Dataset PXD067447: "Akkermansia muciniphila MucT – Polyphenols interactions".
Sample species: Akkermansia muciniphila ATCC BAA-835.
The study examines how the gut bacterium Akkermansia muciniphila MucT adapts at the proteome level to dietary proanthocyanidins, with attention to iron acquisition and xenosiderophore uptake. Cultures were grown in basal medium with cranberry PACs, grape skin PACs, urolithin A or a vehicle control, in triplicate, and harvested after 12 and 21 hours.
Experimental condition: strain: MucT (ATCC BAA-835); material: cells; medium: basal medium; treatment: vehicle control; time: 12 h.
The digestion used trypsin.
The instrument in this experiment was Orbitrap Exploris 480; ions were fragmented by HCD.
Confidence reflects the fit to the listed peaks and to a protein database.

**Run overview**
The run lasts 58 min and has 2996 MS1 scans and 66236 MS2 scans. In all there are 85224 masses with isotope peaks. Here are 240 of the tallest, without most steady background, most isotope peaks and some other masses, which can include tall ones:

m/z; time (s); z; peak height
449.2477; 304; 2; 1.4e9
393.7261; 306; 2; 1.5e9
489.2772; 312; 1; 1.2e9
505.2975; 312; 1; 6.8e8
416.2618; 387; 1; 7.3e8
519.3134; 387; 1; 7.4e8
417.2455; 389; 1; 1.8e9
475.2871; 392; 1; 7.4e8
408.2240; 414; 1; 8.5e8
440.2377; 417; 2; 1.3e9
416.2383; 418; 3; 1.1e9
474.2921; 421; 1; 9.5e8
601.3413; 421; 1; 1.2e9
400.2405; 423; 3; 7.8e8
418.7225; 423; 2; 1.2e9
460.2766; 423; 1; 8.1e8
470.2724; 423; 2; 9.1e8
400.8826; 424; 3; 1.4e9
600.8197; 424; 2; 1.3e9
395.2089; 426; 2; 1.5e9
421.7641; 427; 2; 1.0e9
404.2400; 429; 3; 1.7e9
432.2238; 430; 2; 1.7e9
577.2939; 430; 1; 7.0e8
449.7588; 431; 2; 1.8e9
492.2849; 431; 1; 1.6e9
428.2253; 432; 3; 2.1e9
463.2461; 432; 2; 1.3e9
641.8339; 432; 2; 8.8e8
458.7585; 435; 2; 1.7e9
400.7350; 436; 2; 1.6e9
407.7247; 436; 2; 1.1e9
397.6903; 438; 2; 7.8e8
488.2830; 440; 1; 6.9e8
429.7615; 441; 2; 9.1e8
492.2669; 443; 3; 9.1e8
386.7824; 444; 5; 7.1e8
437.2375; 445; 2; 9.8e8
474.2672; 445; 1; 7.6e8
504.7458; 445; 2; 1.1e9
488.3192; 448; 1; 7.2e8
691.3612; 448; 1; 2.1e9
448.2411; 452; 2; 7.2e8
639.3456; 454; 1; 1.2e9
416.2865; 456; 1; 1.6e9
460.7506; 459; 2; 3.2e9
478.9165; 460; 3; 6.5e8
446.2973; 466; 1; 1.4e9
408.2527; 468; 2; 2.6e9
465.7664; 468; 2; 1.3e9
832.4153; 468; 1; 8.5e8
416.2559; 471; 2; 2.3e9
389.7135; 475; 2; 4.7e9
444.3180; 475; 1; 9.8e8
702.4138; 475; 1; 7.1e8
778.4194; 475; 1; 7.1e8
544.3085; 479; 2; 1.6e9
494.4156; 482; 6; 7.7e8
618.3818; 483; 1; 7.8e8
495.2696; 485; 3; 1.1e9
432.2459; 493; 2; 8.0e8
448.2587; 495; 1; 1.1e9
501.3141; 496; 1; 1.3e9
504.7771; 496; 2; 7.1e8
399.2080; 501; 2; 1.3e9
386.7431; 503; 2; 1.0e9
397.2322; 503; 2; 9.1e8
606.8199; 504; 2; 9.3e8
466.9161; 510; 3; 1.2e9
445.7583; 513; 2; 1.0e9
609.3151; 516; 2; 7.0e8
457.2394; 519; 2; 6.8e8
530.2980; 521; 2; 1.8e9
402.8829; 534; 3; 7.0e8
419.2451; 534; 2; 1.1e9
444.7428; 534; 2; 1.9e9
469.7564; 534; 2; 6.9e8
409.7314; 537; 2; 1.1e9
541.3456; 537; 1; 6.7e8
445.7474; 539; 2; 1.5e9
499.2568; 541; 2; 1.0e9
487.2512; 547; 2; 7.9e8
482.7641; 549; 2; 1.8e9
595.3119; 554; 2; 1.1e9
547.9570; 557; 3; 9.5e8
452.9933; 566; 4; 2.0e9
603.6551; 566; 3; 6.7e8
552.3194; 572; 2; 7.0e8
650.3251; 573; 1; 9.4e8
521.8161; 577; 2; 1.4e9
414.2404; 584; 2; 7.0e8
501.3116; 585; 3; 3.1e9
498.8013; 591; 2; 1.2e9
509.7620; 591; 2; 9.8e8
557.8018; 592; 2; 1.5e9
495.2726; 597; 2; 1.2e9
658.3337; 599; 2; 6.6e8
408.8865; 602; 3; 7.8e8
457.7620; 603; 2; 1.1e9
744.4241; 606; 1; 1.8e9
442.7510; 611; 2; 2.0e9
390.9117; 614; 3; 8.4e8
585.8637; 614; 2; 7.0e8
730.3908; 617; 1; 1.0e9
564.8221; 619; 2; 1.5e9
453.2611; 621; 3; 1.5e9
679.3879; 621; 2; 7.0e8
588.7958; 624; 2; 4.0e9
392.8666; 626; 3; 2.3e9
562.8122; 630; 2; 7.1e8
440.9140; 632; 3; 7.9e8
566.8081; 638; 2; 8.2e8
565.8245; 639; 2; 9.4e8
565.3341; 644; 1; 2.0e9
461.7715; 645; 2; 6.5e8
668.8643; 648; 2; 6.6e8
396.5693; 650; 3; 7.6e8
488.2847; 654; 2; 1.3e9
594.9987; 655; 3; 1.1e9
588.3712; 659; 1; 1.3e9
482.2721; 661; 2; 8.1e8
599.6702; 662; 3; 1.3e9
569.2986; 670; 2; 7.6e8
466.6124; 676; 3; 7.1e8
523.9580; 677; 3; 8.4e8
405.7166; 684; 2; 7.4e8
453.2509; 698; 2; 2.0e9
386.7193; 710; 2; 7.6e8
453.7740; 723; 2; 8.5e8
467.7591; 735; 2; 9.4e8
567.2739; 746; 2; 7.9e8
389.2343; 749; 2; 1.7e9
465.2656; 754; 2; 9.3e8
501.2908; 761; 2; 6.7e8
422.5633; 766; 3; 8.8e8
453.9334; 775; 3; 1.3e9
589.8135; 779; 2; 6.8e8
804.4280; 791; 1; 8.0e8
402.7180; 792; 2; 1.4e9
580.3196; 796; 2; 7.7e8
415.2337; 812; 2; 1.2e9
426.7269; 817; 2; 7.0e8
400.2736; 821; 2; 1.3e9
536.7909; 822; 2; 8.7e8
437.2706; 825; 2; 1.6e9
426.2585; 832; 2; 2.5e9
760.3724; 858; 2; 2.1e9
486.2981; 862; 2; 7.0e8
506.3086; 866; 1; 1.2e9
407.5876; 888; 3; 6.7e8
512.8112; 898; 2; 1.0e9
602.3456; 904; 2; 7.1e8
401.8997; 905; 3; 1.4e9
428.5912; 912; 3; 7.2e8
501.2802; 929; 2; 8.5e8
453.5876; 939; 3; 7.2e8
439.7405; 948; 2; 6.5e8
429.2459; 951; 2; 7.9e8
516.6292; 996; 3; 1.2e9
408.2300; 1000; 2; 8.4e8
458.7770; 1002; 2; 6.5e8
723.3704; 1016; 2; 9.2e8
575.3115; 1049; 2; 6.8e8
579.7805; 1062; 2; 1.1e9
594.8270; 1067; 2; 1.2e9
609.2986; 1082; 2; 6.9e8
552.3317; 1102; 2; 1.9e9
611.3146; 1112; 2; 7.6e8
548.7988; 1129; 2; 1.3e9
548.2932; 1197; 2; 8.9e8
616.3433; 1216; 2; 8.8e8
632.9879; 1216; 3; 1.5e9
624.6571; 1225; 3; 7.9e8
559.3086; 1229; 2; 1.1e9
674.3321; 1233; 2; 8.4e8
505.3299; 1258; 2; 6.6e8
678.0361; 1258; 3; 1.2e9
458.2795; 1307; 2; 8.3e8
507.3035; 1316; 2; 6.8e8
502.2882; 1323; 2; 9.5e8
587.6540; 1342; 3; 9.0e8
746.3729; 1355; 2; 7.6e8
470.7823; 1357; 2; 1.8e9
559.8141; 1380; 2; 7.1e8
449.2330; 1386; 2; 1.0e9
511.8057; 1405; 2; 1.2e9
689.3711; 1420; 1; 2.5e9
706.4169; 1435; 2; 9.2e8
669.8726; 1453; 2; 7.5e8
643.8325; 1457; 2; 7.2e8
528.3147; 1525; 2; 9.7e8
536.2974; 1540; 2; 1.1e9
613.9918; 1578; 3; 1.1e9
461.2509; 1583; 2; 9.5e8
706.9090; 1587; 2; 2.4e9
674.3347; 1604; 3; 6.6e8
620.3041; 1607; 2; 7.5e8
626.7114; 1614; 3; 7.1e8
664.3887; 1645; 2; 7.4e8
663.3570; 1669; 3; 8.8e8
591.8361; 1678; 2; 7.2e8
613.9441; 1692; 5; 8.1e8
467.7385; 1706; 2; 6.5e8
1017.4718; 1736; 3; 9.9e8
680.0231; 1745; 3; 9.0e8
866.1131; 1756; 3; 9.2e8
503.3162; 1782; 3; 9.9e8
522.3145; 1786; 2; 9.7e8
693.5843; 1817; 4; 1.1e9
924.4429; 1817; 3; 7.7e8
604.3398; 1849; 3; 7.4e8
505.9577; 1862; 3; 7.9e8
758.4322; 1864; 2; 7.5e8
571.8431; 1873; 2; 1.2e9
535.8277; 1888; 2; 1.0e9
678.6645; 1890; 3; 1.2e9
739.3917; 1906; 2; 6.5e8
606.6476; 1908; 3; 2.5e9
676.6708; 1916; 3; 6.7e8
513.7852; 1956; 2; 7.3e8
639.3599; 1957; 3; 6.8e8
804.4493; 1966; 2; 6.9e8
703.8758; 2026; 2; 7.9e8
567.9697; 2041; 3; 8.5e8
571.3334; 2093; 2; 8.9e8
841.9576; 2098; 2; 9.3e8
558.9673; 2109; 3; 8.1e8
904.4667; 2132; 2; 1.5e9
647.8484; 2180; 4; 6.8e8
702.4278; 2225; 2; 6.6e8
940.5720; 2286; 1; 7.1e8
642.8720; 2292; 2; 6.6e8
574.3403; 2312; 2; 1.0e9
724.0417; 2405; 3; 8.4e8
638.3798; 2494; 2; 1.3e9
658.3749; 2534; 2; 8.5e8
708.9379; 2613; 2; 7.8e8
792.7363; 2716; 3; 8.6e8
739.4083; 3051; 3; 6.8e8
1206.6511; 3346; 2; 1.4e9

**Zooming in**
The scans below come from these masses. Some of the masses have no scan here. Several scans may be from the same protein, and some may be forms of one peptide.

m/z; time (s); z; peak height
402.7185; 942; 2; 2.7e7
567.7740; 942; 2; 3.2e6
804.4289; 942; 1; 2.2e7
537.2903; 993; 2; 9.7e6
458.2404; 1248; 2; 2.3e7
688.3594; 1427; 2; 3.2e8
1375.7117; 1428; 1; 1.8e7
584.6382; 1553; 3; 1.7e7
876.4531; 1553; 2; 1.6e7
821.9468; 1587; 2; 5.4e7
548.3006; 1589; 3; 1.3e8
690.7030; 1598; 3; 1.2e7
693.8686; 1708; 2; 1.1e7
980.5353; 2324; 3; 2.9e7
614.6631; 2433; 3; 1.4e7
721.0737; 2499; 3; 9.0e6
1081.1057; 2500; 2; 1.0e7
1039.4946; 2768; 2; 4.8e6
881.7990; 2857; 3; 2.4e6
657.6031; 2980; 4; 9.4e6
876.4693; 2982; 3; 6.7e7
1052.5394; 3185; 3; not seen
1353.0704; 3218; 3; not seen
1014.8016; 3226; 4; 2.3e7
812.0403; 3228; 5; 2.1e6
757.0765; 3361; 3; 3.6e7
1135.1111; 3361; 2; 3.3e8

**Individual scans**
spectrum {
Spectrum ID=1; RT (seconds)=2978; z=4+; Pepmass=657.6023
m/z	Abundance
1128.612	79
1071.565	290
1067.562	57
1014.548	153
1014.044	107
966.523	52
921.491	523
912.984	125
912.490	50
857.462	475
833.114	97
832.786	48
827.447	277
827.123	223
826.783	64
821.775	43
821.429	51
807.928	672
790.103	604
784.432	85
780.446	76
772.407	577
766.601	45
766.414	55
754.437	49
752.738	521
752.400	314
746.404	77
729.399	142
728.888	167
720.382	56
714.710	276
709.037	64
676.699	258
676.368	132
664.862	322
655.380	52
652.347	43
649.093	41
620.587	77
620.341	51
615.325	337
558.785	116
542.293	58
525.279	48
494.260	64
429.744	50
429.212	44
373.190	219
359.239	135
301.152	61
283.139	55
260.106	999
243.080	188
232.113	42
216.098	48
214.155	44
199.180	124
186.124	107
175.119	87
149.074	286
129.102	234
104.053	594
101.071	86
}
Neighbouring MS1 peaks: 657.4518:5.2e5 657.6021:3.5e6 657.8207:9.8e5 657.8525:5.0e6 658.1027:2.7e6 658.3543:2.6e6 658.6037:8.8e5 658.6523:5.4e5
Call: MQIIDGKQVASQVLEEVERDIAR (99%)
Protein: Bifunctional protein FolD (folD, B2UM17)
Explained peaks:
175.119: y1
359.239: y3
429.744: y7^2
494.260: y8^2
558.785: y9^2
615.325: y10^2
664.862: y11^2
728.888: y12^2
772.407: y13^2
807.928: y14^2
857.462: y15^2
921.491: y16^2
1014.044: y18^2
676.368: y18^3
1071.565: y19^2
714.710: y19^3
752.400: y20^3
790.103: y21^3
832.786: y22^3
260.106: b2
373.190: b3
720.382: y12-NH3^2
912.490: y16-H2O^2
912.984: y16-NH3^2
243.080: b2-NH3
1067.562: b10-NH3
232.113: a2
186.124: int GK
216.098: int SQ
301.152: int DGK
429.212: int DGKQ
101.071: imm. Q
104.053: imm. M
676.699: y18^3+i
752.738: y20^3+i
833.114: y22^3+i
1014.548: y18^2+i

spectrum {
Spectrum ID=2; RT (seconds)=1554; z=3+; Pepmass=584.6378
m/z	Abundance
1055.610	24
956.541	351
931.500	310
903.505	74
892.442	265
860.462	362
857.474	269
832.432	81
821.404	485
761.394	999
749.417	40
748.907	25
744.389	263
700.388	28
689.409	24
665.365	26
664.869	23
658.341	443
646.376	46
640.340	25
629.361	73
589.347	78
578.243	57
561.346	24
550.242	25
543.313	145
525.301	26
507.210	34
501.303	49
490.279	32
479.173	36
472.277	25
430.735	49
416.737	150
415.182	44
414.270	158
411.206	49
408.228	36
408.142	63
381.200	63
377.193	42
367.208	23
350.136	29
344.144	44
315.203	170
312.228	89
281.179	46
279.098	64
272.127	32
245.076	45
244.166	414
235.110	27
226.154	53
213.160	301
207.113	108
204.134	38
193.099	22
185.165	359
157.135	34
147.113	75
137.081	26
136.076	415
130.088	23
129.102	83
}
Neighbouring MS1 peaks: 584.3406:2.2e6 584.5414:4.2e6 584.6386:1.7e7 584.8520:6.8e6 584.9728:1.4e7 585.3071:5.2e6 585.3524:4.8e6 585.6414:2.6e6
Call: GYRIVGDVAYDEVAPK (99%)
Protein: Bifunctional protein FolD (folD, B2UM17)
Explained peaks:
147.113: y1
244.166: y2
315.203: y3
414.270: y4
543.313: y5
658.341: y6
821.404: y7
411.206: y7^2
892.442: y8
377.193: b3
490.279: b4
589.347: b5
761.394: b7
381.200: b7^2
860.462: b8
430.735: b8^2
931.500: b9
129.102: y1-H2O
130.088: y1-NH3
226.154: y2-H2O
525.301: y5-H2O
193.099: a2
903.505: a9
207.113: int AY-CO
235.110: int AY
245.076: int DE
279.098: int YD
344.144: int DEV
350.136: int AYD
408.142: int YDE
415.182: int DEVA
507.210: int YDEV
136.076: imm. Y
137.081: imm. Y+i
Probable second peptide in the scan: LVVIDQSPIGK [z=2] - y2 204.134, b2 213.160, b3 312.228, y5 501.303, y6 629.361, y7 744.389, y8 857.474, y9 956.541, y10 1055.610

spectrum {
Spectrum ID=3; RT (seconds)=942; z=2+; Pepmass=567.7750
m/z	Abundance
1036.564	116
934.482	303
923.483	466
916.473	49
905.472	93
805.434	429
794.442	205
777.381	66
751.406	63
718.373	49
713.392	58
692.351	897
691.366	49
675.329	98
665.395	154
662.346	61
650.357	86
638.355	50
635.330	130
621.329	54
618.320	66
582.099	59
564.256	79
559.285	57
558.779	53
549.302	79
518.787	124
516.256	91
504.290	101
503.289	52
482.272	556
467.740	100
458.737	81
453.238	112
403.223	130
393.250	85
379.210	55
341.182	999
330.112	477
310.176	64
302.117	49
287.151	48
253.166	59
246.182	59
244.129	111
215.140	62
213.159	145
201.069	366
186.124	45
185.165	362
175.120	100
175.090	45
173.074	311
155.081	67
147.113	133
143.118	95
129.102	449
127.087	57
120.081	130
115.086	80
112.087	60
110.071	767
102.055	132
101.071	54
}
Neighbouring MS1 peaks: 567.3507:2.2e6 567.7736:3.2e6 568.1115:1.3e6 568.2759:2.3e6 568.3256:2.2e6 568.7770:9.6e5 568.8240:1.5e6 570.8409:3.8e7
Call: (+26.02)-CAELGMNSRK (80%)
Protein: Bifunctional protein FolD (folD, B2UM17), if the peptide is right
Explained peaks:
147.113: y1
504.290: y4
635.330: y5
692.351: y6
805.434: y7
403.223: y7^2
934.482: y8
467.740: y8^2
201.069: b2
330.112: b3
129.102: y1-H2O
675.329: y6-NH3
916.473: y8-H2O
458.737: y8-H2O^2
173.074: a2
302.117: a3
102.055: imm. E
112.087: imm. R-NH3

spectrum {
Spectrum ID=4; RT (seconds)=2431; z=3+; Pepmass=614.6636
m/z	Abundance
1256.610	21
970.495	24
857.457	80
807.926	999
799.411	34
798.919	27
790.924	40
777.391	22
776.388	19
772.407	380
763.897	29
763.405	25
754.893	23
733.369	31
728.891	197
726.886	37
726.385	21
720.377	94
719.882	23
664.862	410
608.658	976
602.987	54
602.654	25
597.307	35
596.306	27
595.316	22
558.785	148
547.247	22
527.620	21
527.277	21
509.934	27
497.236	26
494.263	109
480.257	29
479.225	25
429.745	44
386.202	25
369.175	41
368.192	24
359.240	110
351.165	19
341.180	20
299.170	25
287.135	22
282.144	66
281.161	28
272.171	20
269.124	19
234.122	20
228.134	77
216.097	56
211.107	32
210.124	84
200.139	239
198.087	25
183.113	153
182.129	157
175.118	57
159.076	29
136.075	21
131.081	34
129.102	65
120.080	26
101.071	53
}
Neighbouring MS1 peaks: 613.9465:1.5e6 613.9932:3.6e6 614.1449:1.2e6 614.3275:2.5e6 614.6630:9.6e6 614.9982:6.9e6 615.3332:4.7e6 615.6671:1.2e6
Against scan 1, this peptide measures about 785.41 Da lighter. Shared peaks include that scan's y7^2, y8^2, y9^2, y11^2, y12^2, y13^2, y14^2 and y15^2.
Call: QVASQVLEEVERDIAR (99%)
Protein: Bifunctional protein FolD (folD, B2UM17)
Explained peaks:
175.118: y1
359.240: y3
429.745: y7^2
494.263: y8^2
558.785: y9^2
664.862: y11^2
728.891: y12^2
772.407: y13^2
807.926: y14^2
857.457: y15^2
228.134: b2
299.170: b3
386.202: b4
798.919: b14^2
970.495: y8-NH3
719.882: y12-H2O^2
720.377: y12-NH3^2
763.405: y13-H2O^2
763.897: y13-NH3^2
799.411: y14-NH3^2
210.124: b2-H2O
211.107: b2-NH3
281.161: b3-H2O
282.144: b3-NH3
368.192: b4-H2O
369.175: b4-NH3
497.236: b5-NH3
595.316: b6-H2O
596.306: b6-NH3
733.369: b13-H2O^2
101.071: a1
200.139: a2
608.658: prec-H2O^3
131.081: int AS-CO
159.076: int AS
198.087: int SQ-H2O
216.097: int SQ
269.124: int ASQ-H2O
287.135: int ASQ

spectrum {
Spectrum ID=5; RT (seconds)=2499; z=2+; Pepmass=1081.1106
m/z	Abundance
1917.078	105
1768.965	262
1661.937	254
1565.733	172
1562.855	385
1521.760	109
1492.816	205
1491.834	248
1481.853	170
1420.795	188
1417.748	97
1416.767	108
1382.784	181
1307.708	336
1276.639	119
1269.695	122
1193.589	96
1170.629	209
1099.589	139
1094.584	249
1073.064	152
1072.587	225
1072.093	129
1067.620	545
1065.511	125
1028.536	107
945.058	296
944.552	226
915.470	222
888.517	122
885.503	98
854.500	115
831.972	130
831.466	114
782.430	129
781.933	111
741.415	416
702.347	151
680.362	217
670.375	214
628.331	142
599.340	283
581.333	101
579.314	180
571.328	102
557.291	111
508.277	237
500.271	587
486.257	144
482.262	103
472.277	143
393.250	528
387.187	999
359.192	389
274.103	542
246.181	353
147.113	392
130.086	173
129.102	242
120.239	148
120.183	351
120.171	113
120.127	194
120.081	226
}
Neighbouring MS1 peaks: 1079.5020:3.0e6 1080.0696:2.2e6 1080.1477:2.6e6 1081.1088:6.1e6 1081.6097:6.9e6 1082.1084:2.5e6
Call: SADIIVAAIGRPAFVTADFVK (99%)
Protein: Bifunctional protein FolD (folD, B2UM17)
Explained peaks:
147.113: y1
246.181: y2
393.250: y3
508.277: y4
579.314: y5
680.362: y6
1094.584: y10
1307.708: y12
1420.795: y13
1491.834: y14
1562.855: y15
781.933: y15^2
1661.937: y16
831.466: y16^2
944.552: y18^2
274.103: b3
387.187: b4
500.271: b5
599.340: b6
670.375: b7
741.415: b8
854.500: b9
1067.620: b11
1382.784: b14
1481.853: b15
1768.965: b18
129.102: y1-H2O
130.086: y1-NH3
482.262: b5-H2O
581.333: b6-H2O
359.192: a4
472.277: a5
1072.093: prec-H2O^2
1072.587: prec-NH3^2
120.081: imm. F
782.430: y15^2+i
831.972: y16^2+i
945.058: y18^2+i

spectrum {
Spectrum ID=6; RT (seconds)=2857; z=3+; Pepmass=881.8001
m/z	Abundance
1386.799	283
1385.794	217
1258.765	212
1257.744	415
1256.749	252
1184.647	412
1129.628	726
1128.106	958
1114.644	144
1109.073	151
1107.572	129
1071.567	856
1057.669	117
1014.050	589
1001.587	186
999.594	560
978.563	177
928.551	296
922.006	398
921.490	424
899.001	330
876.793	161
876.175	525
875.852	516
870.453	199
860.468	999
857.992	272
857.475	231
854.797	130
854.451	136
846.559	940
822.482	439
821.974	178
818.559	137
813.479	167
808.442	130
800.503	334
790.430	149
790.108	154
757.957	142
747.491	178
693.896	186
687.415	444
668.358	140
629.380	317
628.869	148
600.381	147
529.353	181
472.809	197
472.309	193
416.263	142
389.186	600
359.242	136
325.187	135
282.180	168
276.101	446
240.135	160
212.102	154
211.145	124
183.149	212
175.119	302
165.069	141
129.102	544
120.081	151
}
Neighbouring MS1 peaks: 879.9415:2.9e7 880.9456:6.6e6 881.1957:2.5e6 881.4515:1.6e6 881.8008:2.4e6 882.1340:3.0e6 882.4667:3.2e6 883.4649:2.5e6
Compared with scan 1, the neutral mass is about 16.00 Da heavier. Recurring here: scan 1's y1, y3, y16^2, y18^2 and y19^2. Moved by the same mass: that scan's b2 to 276.101, b3 to 389.186.
Call: M(+15.99)QIIDGKQVASQVLEEVERDIAR (90%)
Protein: Bifunctional protein FolD (folD, B2UM17)
Explained peaks:
175.119: y1
359.242: y3
921.490: y16^2
1014.050: y18^2
1071.567: y19^2
1128.106: y20^2
1184.647: y21^2
276.101: b2
389.186: b3
212.102: b2-CH4SO
325.187: b3-CH4SO
860.468: prec-CH4SO^3

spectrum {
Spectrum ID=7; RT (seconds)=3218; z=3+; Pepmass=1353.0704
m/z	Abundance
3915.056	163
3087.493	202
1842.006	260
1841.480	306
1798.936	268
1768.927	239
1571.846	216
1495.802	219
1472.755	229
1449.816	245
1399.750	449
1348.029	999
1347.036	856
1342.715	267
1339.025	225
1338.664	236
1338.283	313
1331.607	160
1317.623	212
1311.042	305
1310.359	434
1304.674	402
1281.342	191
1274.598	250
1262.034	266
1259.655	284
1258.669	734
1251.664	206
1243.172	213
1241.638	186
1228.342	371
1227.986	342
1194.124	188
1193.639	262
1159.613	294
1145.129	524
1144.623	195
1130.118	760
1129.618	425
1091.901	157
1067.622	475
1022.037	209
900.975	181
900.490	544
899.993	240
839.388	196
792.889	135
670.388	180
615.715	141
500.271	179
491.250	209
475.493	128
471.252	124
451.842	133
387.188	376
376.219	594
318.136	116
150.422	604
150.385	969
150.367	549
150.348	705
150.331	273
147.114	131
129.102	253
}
Call: SADIIVAAIGRPAFVTADFVKDGAVVVDVGINRVEDASAK at M+1 (90%)
Protein: Bifunctional protein FolD (folD, B2UM17)
Explained peaks:
147.114: y1
376.219: y4
491.250: y5
1159.613: y11
1258.669: y12
1472.755: y14
1571.846: y15
1798.936: y18
899.993: y18^2
1144.623: y22^2
387.188: b4
500.271: b5
670.388: b7
1067.622: b11
1768.927: b18
1129.618: b22^2
1193.639: b24^2
1243.172: b25^2
1399.750: b28^2
129.102: y1-H2O
1241.638: y12-NH3
1347.036: prec-NH3^3
900.490: y18^2+i
1130.118: b22^2+i
1145.129: y22^2+i

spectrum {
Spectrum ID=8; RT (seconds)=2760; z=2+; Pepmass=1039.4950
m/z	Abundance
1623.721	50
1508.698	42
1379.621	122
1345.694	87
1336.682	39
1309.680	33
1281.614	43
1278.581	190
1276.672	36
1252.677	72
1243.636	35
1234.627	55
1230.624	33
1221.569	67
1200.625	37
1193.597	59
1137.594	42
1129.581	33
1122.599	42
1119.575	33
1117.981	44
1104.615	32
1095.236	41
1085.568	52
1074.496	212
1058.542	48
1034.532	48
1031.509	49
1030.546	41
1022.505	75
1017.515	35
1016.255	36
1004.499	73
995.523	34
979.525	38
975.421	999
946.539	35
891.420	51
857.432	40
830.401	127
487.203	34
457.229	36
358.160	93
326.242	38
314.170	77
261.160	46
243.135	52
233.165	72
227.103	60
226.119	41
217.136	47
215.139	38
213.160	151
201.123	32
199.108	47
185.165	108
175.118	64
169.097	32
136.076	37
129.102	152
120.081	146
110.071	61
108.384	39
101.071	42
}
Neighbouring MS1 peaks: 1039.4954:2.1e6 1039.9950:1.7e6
Call: LVLEDETGFVPCT(-18.01)PLGCM(+15.99)R (80%)
Protein: Bifunctional protein FolD (folD, B2UM17), if the peptide is right
Explained peaks:
175.118: y1
975.421: y9
1074.496: y10
1221.569: y11
1278.581: y12
1379.621: y13
1508.698: y14
1623.721: y15
213.160: b2
326.242: b3
857.432: b8
1004.499: b9
1200.625: b11
1085.568: b10-H2O
185.165: a2
215.139: int LE-CO
243.135: int LE
358.160: int LED
457.229: int VLED
487.203: int LEDE
120.081: imm. F

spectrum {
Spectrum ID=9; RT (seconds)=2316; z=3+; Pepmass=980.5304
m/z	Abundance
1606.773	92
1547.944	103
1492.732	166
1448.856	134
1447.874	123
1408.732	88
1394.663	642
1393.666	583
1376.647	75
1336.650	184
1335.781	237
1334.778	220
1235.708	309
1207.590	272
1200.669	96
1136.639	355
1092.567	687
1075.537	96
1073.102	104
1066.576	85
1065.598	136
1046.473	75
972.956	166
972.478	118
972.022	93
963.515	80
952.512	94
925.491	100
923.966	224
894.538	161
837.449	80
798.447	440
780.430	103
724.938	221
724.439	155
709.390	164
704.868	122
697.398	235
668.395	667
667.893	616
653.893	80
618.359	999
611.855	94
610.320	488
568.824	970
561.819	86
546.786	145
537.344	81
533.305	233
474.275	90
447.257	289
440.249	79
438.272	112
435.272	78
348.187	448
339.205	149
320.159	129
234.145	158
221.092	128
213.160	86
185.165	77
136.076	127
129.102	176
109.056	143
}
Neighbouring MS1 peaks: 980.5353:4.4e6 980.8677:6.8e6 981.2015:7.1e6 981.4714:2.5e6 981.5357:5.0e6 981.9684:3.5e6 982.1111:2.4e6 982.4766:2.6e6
Call: LREQGITPGLAVVLVGEDPASQVYVNSK (99%)
Protein: Bifunctional protein FolD (folD, B2UM17)
Explained peaks:
234.145: y2
348.187: y3
447.257: y4
610.320: y5
709.390: y6
837.449: y7
1092.567: y10
546.786: y10^2
1207.590: y11
1336.650: y12
1393.666: y13
1492.732: y14
697.398: b6
798.447: b7
952.512: b9
1065.598: b10
533.305: b10^2
1136.639: b11
568.824: b11^2
1235.708: b12
618.359: b12^2
1334.778: b13
667.893: b13^2
1447.874: b14
724.439: b14^2
129.102: y1-H2O
1075.537: y10-NH3
1376.647: y13-NH3
780.430: b7-H2O
185.165: int VL-CO
213.160: int VL
339.205: int PGLA
438.272: int PGLAV
136.076: imm. Y
668.395: b13^2+i
724.938: b14^2+i
1335.781: b13+i
1394.663: y13+i

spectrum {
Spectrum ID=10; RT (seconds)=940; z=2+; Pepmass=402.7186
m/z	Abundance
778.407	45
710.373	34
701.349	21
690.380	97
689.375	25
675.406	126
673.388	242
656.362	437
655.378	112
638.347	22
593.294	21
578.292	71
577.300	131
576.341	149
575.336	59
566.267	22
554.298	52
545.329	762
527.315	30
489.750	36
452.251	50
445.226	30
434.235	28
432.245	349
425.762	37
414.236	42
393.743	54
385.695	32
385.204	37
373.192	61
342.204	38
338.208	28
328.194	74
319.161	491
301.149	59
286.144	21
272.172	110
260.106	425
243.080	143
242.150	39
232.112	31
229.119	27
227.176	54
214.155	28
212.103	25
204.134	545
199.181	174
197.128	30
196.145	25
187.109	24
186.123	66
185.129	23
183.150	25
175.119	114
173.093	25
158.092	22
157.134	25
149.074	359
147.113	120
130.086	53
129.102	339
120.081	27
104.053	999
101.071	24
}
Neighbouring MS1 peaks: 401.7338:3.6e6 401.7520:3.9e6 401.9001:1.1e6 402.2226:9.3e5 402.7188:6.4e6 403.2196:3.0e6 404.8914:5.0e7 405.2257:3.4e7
Call: MQIIDGK (99%)
Protein: Bifunctional protein FolD (folD, B2UM17)
Explained peaks:
147.113: y1
204.134: y2
319.161: y3
432.245: y4
545.329: y5
673.388: y6
260.106: b2
373.192: b3
129.102: y1-H2O
130.086: y1-NH3
186.123: y2-H2O
187.109: y2-NH3
301.149: y3-H2O
414.236: y4-H2O
527.315: y5-H2O
655.378: y6-H2O
656.362: y6-NH3
328.194: y6-H2O^2
243.080: b2-NH3
232.112: a2
199.181: int II-CO
214.155: int QI-CO
227.176: int II
229.119: int ID
242.150: int QI
342.204: int IID
101.071: imm. Q
104.053: imm. M

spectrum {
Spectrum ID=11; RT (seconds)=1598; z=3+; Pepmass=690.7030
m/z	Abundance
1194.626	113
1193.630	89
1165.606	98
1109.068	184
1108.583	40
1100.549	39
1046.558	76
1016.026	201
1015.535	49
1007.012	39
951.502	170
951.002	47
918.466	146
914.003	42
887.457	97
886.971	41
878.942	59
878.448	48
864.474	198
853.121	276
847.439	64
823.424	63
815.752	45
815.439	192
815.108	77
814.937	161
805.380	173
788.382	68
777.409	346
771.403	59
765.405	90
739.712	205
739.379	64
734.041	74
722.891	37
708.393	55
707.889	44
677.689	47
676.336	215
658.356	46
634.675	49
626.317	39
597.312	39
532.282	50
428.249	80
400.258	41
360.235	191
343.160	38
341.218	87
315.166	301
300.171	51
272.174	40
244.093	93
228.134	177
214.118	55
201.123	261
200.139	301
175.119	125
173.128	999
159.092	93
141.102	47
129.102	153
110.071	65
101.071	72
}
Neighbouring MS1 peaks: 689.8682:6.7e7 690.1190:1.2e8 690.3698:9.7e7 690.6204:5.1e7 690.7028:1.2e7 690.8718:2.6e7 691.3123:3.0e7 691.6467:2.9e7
Call: DGAVVVDVGINRVEDASAKR (90%)
Protein: Bifunctional protein FolD (folD, B2UM17)
Explained peaks:
175.119: y1
658.356: y12^2
707.889: y13^2
765.405: y14^2
814.937: y15^2
864.474: y16^2
914.003: y17^2
244.093: b3
343.160: b4
708.393: y13^2+i
815.439: y15^2+i
Probable second peptide in the scan: TVNILWEKQSNHLFKLEGSGDGKR [z=4] - b2 201.123, b3 315.166, y3 360.235, b4 428.249, y5 532.282, y7 676.336, y8 805.380, y9 918.466, y10 1046.558, y11 1193.630

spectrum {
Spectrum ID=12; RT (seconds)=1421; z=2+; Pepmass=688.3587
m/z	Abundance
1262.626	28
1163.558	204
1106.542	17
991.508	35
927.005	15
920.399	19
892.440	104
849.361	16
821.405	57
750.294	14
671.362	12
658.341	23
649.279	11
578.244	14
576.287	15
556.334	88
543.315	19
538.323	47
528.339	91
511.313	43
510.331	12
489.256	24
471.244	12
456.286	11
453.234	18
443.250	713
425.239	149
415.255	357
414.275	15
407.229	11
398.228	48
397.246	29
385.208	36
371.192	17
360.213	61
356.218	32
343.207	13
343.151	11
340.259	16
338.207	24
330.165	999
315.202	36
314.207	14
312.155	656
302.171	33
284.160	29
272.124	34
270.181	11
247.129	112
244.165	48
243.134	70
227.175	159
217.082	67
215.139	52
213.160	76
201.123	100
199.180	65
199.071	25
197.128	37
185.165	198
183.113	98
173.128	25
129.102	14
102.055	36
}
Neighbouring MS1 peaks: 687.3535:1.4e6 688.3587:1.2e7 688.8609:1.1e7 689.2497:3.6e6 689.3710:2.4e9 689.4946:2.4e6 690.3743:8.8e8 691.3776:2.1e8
Relative to scan 2, the neutral mass is about 376.19 Da lighter. Shared peaks include that scan's y2, y3, y4, y5, y6, y7 and y8. Moved by the same mass: that scan's b5 to 213.160 (b2 here), b7 to 385.208 (b4 here).
Call: IVGDVAYDEVAPK (99%)
Protein: Bifunctional protein FolD (folD, B2UM17)
Explained peaks:
244.165: y2
315.202: y3
414.275: y4
543.315: y5
658.341: y6
821.405: y7
892.440: y8
991.508: y9
1106.542: y10
1163.558: y11
1262.626: y12
213.160: b2
270.181: b3
385.208: b4
129.102: y1-H2O
397.246: y4-NH3
185.165: a2
102.055: imm. E

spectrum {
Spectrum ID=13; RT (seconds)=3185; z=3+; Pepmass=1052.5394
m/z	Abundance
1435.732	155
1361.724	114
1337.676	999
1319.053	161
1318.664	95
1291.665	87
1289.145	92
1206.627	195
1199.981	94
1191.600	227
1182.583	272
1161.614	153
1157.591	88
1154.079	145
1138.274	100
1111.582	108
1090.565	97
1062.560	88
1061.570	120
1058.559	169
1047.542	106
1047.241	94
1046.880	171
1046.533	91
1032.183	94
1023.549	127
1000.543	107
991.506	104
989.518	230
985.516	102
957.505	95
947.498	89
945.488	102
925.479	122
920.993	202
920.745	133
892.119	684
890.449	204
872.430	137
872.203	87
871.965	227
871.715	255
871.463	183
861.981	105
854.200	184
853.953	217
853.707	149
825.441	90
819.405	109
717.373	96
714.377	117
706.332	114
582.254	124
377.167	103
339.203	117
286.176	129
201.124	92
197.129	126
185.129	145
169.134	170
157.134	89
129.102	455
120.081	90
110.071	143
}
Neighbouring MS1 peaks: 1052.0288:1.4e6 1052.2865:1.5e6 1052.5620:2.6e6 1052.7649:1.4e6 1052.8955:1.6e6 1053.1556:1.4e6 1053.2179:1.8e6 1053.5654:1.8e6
Call: none found

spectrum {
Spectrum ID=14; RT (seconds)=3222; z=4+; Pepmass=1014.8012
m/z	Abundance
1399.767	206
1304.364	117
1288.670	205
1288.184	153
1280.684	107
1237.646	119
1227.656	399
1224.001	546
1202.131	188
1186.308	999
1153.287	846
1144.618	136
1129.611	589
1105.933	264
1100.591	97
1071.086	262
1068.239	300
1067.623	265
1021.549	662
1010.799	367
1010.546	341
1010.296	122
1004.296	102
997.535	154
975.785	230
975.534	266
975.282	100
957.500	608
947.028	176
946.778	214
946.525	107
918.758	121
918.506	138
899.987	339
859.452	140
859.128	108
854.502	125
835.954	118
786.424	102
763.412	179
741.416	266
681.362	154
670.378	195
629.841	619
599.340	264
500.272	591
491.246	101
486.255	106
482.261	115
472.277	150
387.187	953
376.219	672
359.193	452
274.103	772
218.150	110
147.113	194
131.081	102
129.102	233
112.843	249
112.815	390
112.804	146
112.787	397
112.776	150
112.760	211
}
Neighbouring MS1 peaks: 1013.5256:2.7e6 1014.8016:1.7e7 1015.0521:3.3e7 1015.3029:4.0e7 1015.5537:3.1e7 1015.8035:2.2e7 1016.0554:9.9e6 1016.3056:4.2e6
Against scan 5, the neutral mass is about 1894.97 Da heavier. Recurring here: scan 5's b4, b5, b6, b7, b8, b9, b11 and y1.
Call: SADIIVAAIGRPAFVTADFVKDGAVVVDVGINRVEDASAK (99%)
Protein: Bifunctional protein FolD (folD, B2UM17)
Explained peaks:
147.113: y1
218.150: y2
376.219: y4
491.246: y5
629.841: y12^2
786.424: y15^2
835.954: y16^2
899.987: y18^2
957.500: y19^2
1021.549: y20^2
681.362: y20^3
1071.086: y21^2
1144.618: y22^2
763.412: y22^3
1202.131: y23^2
1237.646: y24^2
1288.184: y25^2
1068.239: y31^3
1105.933: y32^3
1153.287: y34^3
1186.308: y35^3
1224.001: y36^3
946.525: y37^4
975.282: y38^4
274.103: b3
387.187: b4
500.272: b5
599.340: b6
670.378: b7
741.416: b8
854.502: b9
1067.623: b11
1129.611: b22^2
1399.767: b28^2
1227.656: b36^3
129.102: y1-H2O
359.193: y4-NH3
482.261: b5-H2O
131.081: a2
472.277: a5
1010.296: prec-H2O^4
1010.546: prec-NH3^4
946.778: y37^4+i
947.028: y37^4+2i
975.534: y38^4+i
975.785: y38^4+2i
1010.799: prec-NH3^4+i

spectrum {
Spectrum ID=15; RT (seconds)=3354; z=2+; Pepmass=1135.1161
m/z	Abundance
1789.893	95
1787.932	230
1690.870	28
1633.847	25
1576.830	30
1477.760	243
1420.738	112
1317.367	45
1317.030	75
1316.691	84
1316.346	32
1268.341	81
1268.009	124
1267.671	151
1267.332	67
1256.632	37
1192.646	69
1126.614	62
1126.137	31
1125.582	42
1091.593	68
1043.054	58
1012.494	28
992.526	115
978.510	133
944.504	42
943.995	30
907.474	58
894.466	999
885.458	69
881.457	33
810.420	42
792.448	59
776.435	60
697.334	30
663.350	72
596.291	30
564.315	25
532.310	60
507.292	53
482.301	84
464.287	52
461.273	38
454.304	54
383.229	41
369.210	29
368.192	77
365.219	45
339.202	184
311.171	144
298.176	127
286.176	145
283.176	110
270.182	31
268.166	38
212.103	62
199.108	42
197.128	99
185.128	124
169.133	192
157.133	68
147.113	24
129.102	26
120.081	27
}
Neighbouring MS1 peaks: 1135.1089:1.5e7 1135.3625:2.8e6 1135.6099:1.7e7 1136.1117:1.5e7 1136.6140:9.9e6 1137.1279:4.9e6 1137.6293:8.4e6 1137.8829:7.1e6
Call: AITPVPGGVGPMTIAMLMANTVK (99%)
Protein: Bifunctional protein FolD (folD, B2UM17)
Explained peaks:
147.113: y1
461.273: y4
532.310: y5
663.350: y6
776.435: y7
907.474: y8
978.510: y9
1091.593: y10
1192.646: y11
1420.738: y13
1477.760: y14
1576.830: y15
1633.847: y16
1690.870: y17
1787.932: y18
894.466: y18^2
943.995: y19^2
992.526: y20^2
1043.054: y21^2
185.128: b2
286.176: b3
383.229: b4
482.301: b5
129.102: y1-H2O
885.458: y18-H2O^2
268.166: b3-H2O
365.219: b4-H2O
464.287: b5-H2O
157.133: a2
454.304: a5
169.133: int PV-CO
197.128: int PV
199.108: int TP
212.103: int PGG
298.176: int TPV
311.171: int VPGG
368.192: int PGGVG
507.292: int PVPGGV
944.504: y19^2+i

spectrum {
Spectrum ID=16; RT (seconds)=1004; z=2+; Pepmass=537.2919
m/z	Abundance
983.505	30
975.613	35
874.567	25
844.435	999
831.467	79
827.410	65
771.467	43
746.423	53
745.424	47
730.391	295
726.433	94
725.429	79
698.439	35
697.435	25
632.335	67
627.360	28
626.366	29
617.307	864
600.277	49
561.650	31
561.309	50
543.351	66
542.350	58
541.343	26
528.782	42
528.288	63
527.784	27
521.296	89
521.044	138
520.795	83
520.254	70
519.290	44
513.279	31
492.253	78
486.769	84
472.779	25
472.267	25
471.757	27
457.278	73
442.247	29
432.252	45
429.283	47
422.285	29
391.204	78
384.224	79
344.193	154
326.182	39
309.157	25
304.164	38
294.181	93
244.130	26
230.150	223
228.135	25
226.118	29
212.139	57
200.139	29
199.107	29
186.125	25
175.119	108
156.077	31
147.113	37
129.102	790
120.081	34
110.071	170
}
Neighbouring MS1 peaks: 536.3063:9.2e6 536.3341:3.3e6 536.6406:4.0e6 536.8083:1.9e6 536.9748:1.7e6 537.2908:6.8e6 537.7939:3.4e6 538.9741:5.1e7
Call: TKNLPELCR (99%)
Protein: Bifunctional protein FolD (folD, B2UM17)
Explained peaks:
175.119: y1
520.254: y4
617.307: y5
309.157: y5^2
730.391: y6
844.435: y7
486.769: y8^2
230.150: b2
344.193: b3
457.278: b4
600.277: y5-NH3
827.410: y7-NH3
212.139: b2-H2O
326.182: b3-H2O
429.283: a4
528.288: prec-H2O^2
528.782: prec-NH3^2
200.139: int NL-CO
228.135: int NL
Probable second peptide in the scan: RINELVHLAKEER [z=3] - b4 513.279, b5 626.366, y5 632.335, b6 725.429, y6 745.424

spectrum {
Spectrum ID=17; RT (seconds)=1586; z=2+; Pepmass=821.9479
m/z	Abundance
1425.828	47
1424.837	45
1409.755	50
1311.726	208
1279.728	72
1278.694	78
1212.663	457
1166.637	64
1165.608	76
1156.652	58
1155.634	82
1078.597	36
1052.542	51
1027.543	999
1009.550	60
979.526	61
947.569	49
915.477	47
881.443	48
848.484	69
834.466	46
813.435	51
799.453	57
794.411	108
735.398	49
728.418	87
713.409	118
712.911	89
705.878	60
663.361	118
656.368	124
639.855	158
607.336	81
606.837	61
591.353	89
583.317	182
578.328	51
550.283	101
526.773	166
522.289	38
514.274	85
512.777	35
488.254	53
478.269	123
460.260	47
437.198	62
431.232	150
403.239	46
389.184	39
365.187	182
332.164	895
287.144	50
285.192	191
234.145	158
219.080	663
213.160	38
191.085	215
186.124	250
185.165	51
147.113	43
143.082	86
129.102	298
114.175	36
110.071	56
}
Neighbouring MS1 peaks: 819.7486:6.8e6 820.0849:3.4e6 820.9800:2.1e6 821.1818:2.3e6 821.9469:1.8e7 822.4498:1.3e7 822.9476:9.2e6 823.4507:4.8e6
Call: SMIVGKPMAHLLMSK (99%)
Protein: Bifunctional protein FolD (folD, B2UM17)
Explained peaks:
147.113: y1
234.145: y2
365.187: y3
478.269: y4
591.353: y5
728.418: y6
799.453: y7
1027.543: y9
514.274: y9^2
1155.634: y10
578.328: y10^2
1212.663: y11
606.837: y11^2
1311.726: y12
656.368: y12^2
1424.837: y13
712.911: y13^2
219.080: b2
332.164: b3
431.232: b4
488.254: b5
713.409: b7
915.477: b9
1052.542: b10
526.773: b10^2
1165.608: b11
583.317: b11^2
1278.694: b12
639.855: b12^2
1409.755: b13
129.102: y1-H2O
460.260: y4-H2O
1009.550: y9-H2O
191.085: a2
403.239: a4
813.435: prec-NH3^2
185.165: int IV-CO
186.124: int GK
213.160: int IV
285.192: int VGK
437.198: int PMAH
550.283: int PMAHL
663.361: int PMAHLL
110.071: imm. H
607.336: y11^2+i
1425.828: y13+i

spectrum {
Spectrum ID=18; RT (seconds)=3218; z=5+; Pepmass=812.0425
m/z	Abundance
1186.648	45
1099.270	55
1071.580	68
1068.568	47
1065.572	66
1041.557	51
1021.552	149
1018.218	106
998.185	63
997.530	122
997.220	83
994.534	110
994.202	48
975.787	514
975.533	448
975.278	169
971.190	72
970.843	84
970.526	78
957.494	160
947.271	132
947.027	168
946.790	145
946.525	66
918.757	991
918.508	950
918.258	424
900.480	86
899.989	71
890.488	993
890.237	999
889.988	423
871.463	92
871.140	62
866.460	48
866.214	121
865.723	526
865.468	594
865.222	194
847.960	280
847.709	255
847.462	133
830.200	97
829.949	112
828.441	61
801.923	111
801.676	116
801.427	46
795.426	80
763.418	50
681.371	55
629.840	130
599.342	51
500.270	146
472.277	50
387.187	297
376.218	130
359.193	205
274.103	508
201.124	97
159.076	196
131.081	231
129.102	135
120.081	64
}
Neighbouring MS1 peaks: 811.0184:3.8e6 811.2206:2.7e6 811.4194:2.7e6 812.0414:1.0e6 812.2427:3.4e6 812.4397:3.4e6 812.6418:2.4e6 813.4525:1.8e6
The same neutral mass as scan 14, in a different charge state and at about the same time. Recurring here: scan 14's b6, y4, y12^2, y18^2, y19^2, y20^2, y20^3 and y22^3.
Call: SADIIVAAIGRPAFVTADFVKDGAVVVDVGINRVEDASAK (90%)
Protein: Bifunctional protein FolD (folD, B2UM17)
Explained peaks:
376.218: y4
629.840: y12^2
871.463: y17^2
899.989: y18^2
957.494: y19^2
1021.552: y20^2
681.371: y20^3
763.418: y22^3
159.076: b2
274.103: b3
387.187: b4
500.270: b5
599.342: b6
129.102: y1-H2O
201.124: y2-NH3
359.193: y4-NH3
131.081: a2
472.277: a5
120.081: imm. F

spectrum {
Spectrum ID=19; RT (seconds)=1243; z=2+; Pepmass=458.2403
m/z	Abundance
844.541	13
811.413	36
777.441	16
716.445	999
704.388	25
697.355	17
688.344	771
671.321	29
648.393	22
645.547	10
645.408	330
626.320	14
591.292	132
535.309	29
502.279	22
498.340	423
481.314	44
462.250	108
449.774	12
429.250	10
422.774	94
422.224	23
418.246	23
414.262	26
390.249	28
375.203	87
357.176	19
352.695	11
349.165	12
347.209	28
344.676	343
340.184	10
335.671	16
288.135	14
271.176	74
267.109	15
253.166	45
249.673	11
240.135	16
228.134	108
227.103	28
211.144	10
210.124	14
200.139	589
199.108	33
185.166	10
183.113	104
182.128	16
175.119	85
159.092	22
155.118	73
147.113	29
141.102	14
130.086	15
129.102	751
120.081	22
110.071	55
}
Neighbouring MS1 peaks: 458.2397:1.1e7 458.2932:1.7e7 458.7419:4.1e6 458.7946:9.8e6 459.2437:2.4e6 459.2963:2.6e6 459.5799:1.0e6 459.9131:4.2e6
Call: NLPELC(+71.04)R (90%)
Protein: Bifunctional protein FolD (folD, B2UM17)
Explained peaks:
175.119: y1
349.165: y2
462.250: y3
591.292: y4
688.344: y5
344.676: y5^2
228.134: b2
671.321: y5-NH3
335.671: y5-H2O^2
210.124: b2-H2O
200.139: a2
340.184: int LPE

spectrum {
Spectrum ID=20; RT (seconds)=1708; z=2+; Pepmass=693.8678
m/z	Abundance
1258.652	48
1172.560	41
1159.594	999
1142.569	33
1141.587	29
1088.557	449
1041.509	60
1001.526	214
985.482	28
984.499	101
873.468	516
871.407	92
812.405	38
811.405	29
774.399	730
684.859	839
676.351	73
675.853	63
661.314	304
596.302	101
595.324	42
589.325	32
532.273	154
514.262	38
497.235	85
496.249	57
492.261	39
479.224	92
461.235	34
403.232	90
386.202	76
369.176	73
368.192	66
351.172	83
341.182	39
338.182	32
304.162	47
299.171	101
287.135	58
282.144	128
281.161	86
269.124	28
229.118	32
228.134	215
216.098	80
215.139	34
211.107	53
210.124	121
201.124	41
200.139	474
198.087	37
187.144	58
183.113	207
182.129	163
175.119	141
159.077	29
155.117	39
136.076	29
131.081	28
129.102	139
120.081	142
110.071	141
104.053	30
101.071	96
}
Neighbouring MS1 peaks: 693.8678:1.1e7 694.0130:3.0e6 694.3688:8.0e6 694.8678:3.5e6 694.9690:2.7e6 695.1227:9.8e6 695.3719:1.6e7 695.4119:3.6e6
Compared with scan 4, the neutral mass is about 455.25 Da lighter. The peaks in common include scan 4's b2, b3, b4 and y1.
Call: QVASQVLEEVER (99%)
Protein: Bifunctional protein FolD (folD, B2UM17)
Explained peaks:
175.119: y1
304.162: y2
403.232: y3
532.273: y4
661.314: y5
774.399: y6
873.468: y7
1001.526: y8
1088.557: y9
1159.594: y10
1258.652: y11
228.134: b2
299.171: b3
386.202: b4
514.262: b5
984.499: b9
287.135: y2-NH3
492.261: y8-H2O^2
1141.587: y10-H2O
1142.569: y10-NH3
210.124: b2-H2O
211.107: b2-NH3
281.161: b3-H2O
282.144: b3-NH3
368.192: b4-H2O
369.176: b4-NH3
496.249: b5-H2O
497.235: b5-NH3
595.324: b6-H2O
596.302: b6-NH3
101.071: a1
200.139: a2
684.859: prec-H2O^2
131.081: int AS-CO
159.077: int AS
198.087: int SQ-H2O
201.124: int EV-CO
216.098: int SQ
229.118: int EV

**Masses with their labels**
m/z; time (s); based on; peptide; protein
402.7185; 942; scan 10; MQIIDGK; folD
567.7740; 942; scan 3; (+26.02)-CAELGMNSRK (uncertain); folD, if the peptide is right
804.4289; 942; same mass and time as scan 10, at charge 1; MQIIDGK; folD
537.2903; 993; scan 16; TKNLPELCR; folD
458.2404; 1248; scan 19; NLPELC(+71.04)R; folD
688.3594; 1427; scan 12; IVGDVAYDEVAPK; folD
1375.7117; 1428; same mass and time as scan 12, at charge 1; IVGDVAYDEVAPK; folD
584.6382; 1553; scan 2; GYRIVGDVAYDEVAPK; folD
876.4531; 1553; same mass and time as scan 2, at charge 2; GYRIVGDVAYDEVAPK; folD
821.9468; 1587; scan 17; SMIVGKPMAHLLMSK; folD
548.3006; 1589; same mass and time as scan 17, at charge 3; SMIVGKPMAHLLMSK; folD
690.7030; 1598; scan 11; DGAVVVDVGINRVEDASAKR; folD
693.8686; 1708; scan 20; QVASQVLEEVER; folD
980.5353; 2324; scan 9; LREQGITPGLAVVLVGEDPASQVYVNSK; folD
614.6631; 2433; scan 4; QVASQVLEEVERDIAR; folD
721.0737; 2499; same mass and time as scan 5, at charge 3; SADIIVAAIGRPAFVTADFVK; folD
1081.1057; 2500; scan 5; SADIIVAAIGRPAFVTADFVK; folD
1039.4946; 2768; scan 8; LVLEDETGFVPCT(-18.01)PLGCM(+15.99)R (uncertain); folD, if the peptide is right
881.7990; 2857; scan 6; M(+15.99)QIIDGKQVASQVLEEVERDIAR; folD
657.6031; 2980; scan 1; MQIIDGKQVASQVLEEVERDIAR; folD
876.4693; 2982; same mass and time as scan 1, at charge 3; MQIIDGKQVASQVLEEVERDIAR; folD
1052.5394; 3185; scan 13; no label; -
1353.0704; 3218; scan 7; SADIIVAAIGRPAFVTADFVKDGAVVVDVGINRVEDASAK at M+1; folD
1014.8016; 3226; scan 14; SADIIVAAIGRPAFVTADFVKDGAVVVDVGINRVEDASAK; folD
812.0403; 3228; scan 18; SADIIVAAIGRPAFVTADFVKDGAVVVDVGINRVEDASAK; folD
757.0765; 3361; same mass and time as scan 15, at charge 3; AITPVPGGVGPMTIAMLMANTVK; folD
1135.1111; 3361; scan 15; AITPVPGGVGPMTIAMLMANTVK; folD

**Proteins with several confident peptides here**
- Scans 1, 2, 4, 5, 6, 7, 9, 10, 11, 12, 14, 15, 16, 17, 18, 19 and 20: 14 peptides of Bifunctional protein FolD (folD, B2UM17). These scans cover residues 1-51, 166-180, 193-258 and 261-283 of its 291 residues. Scans 3 and 8 may belong here too.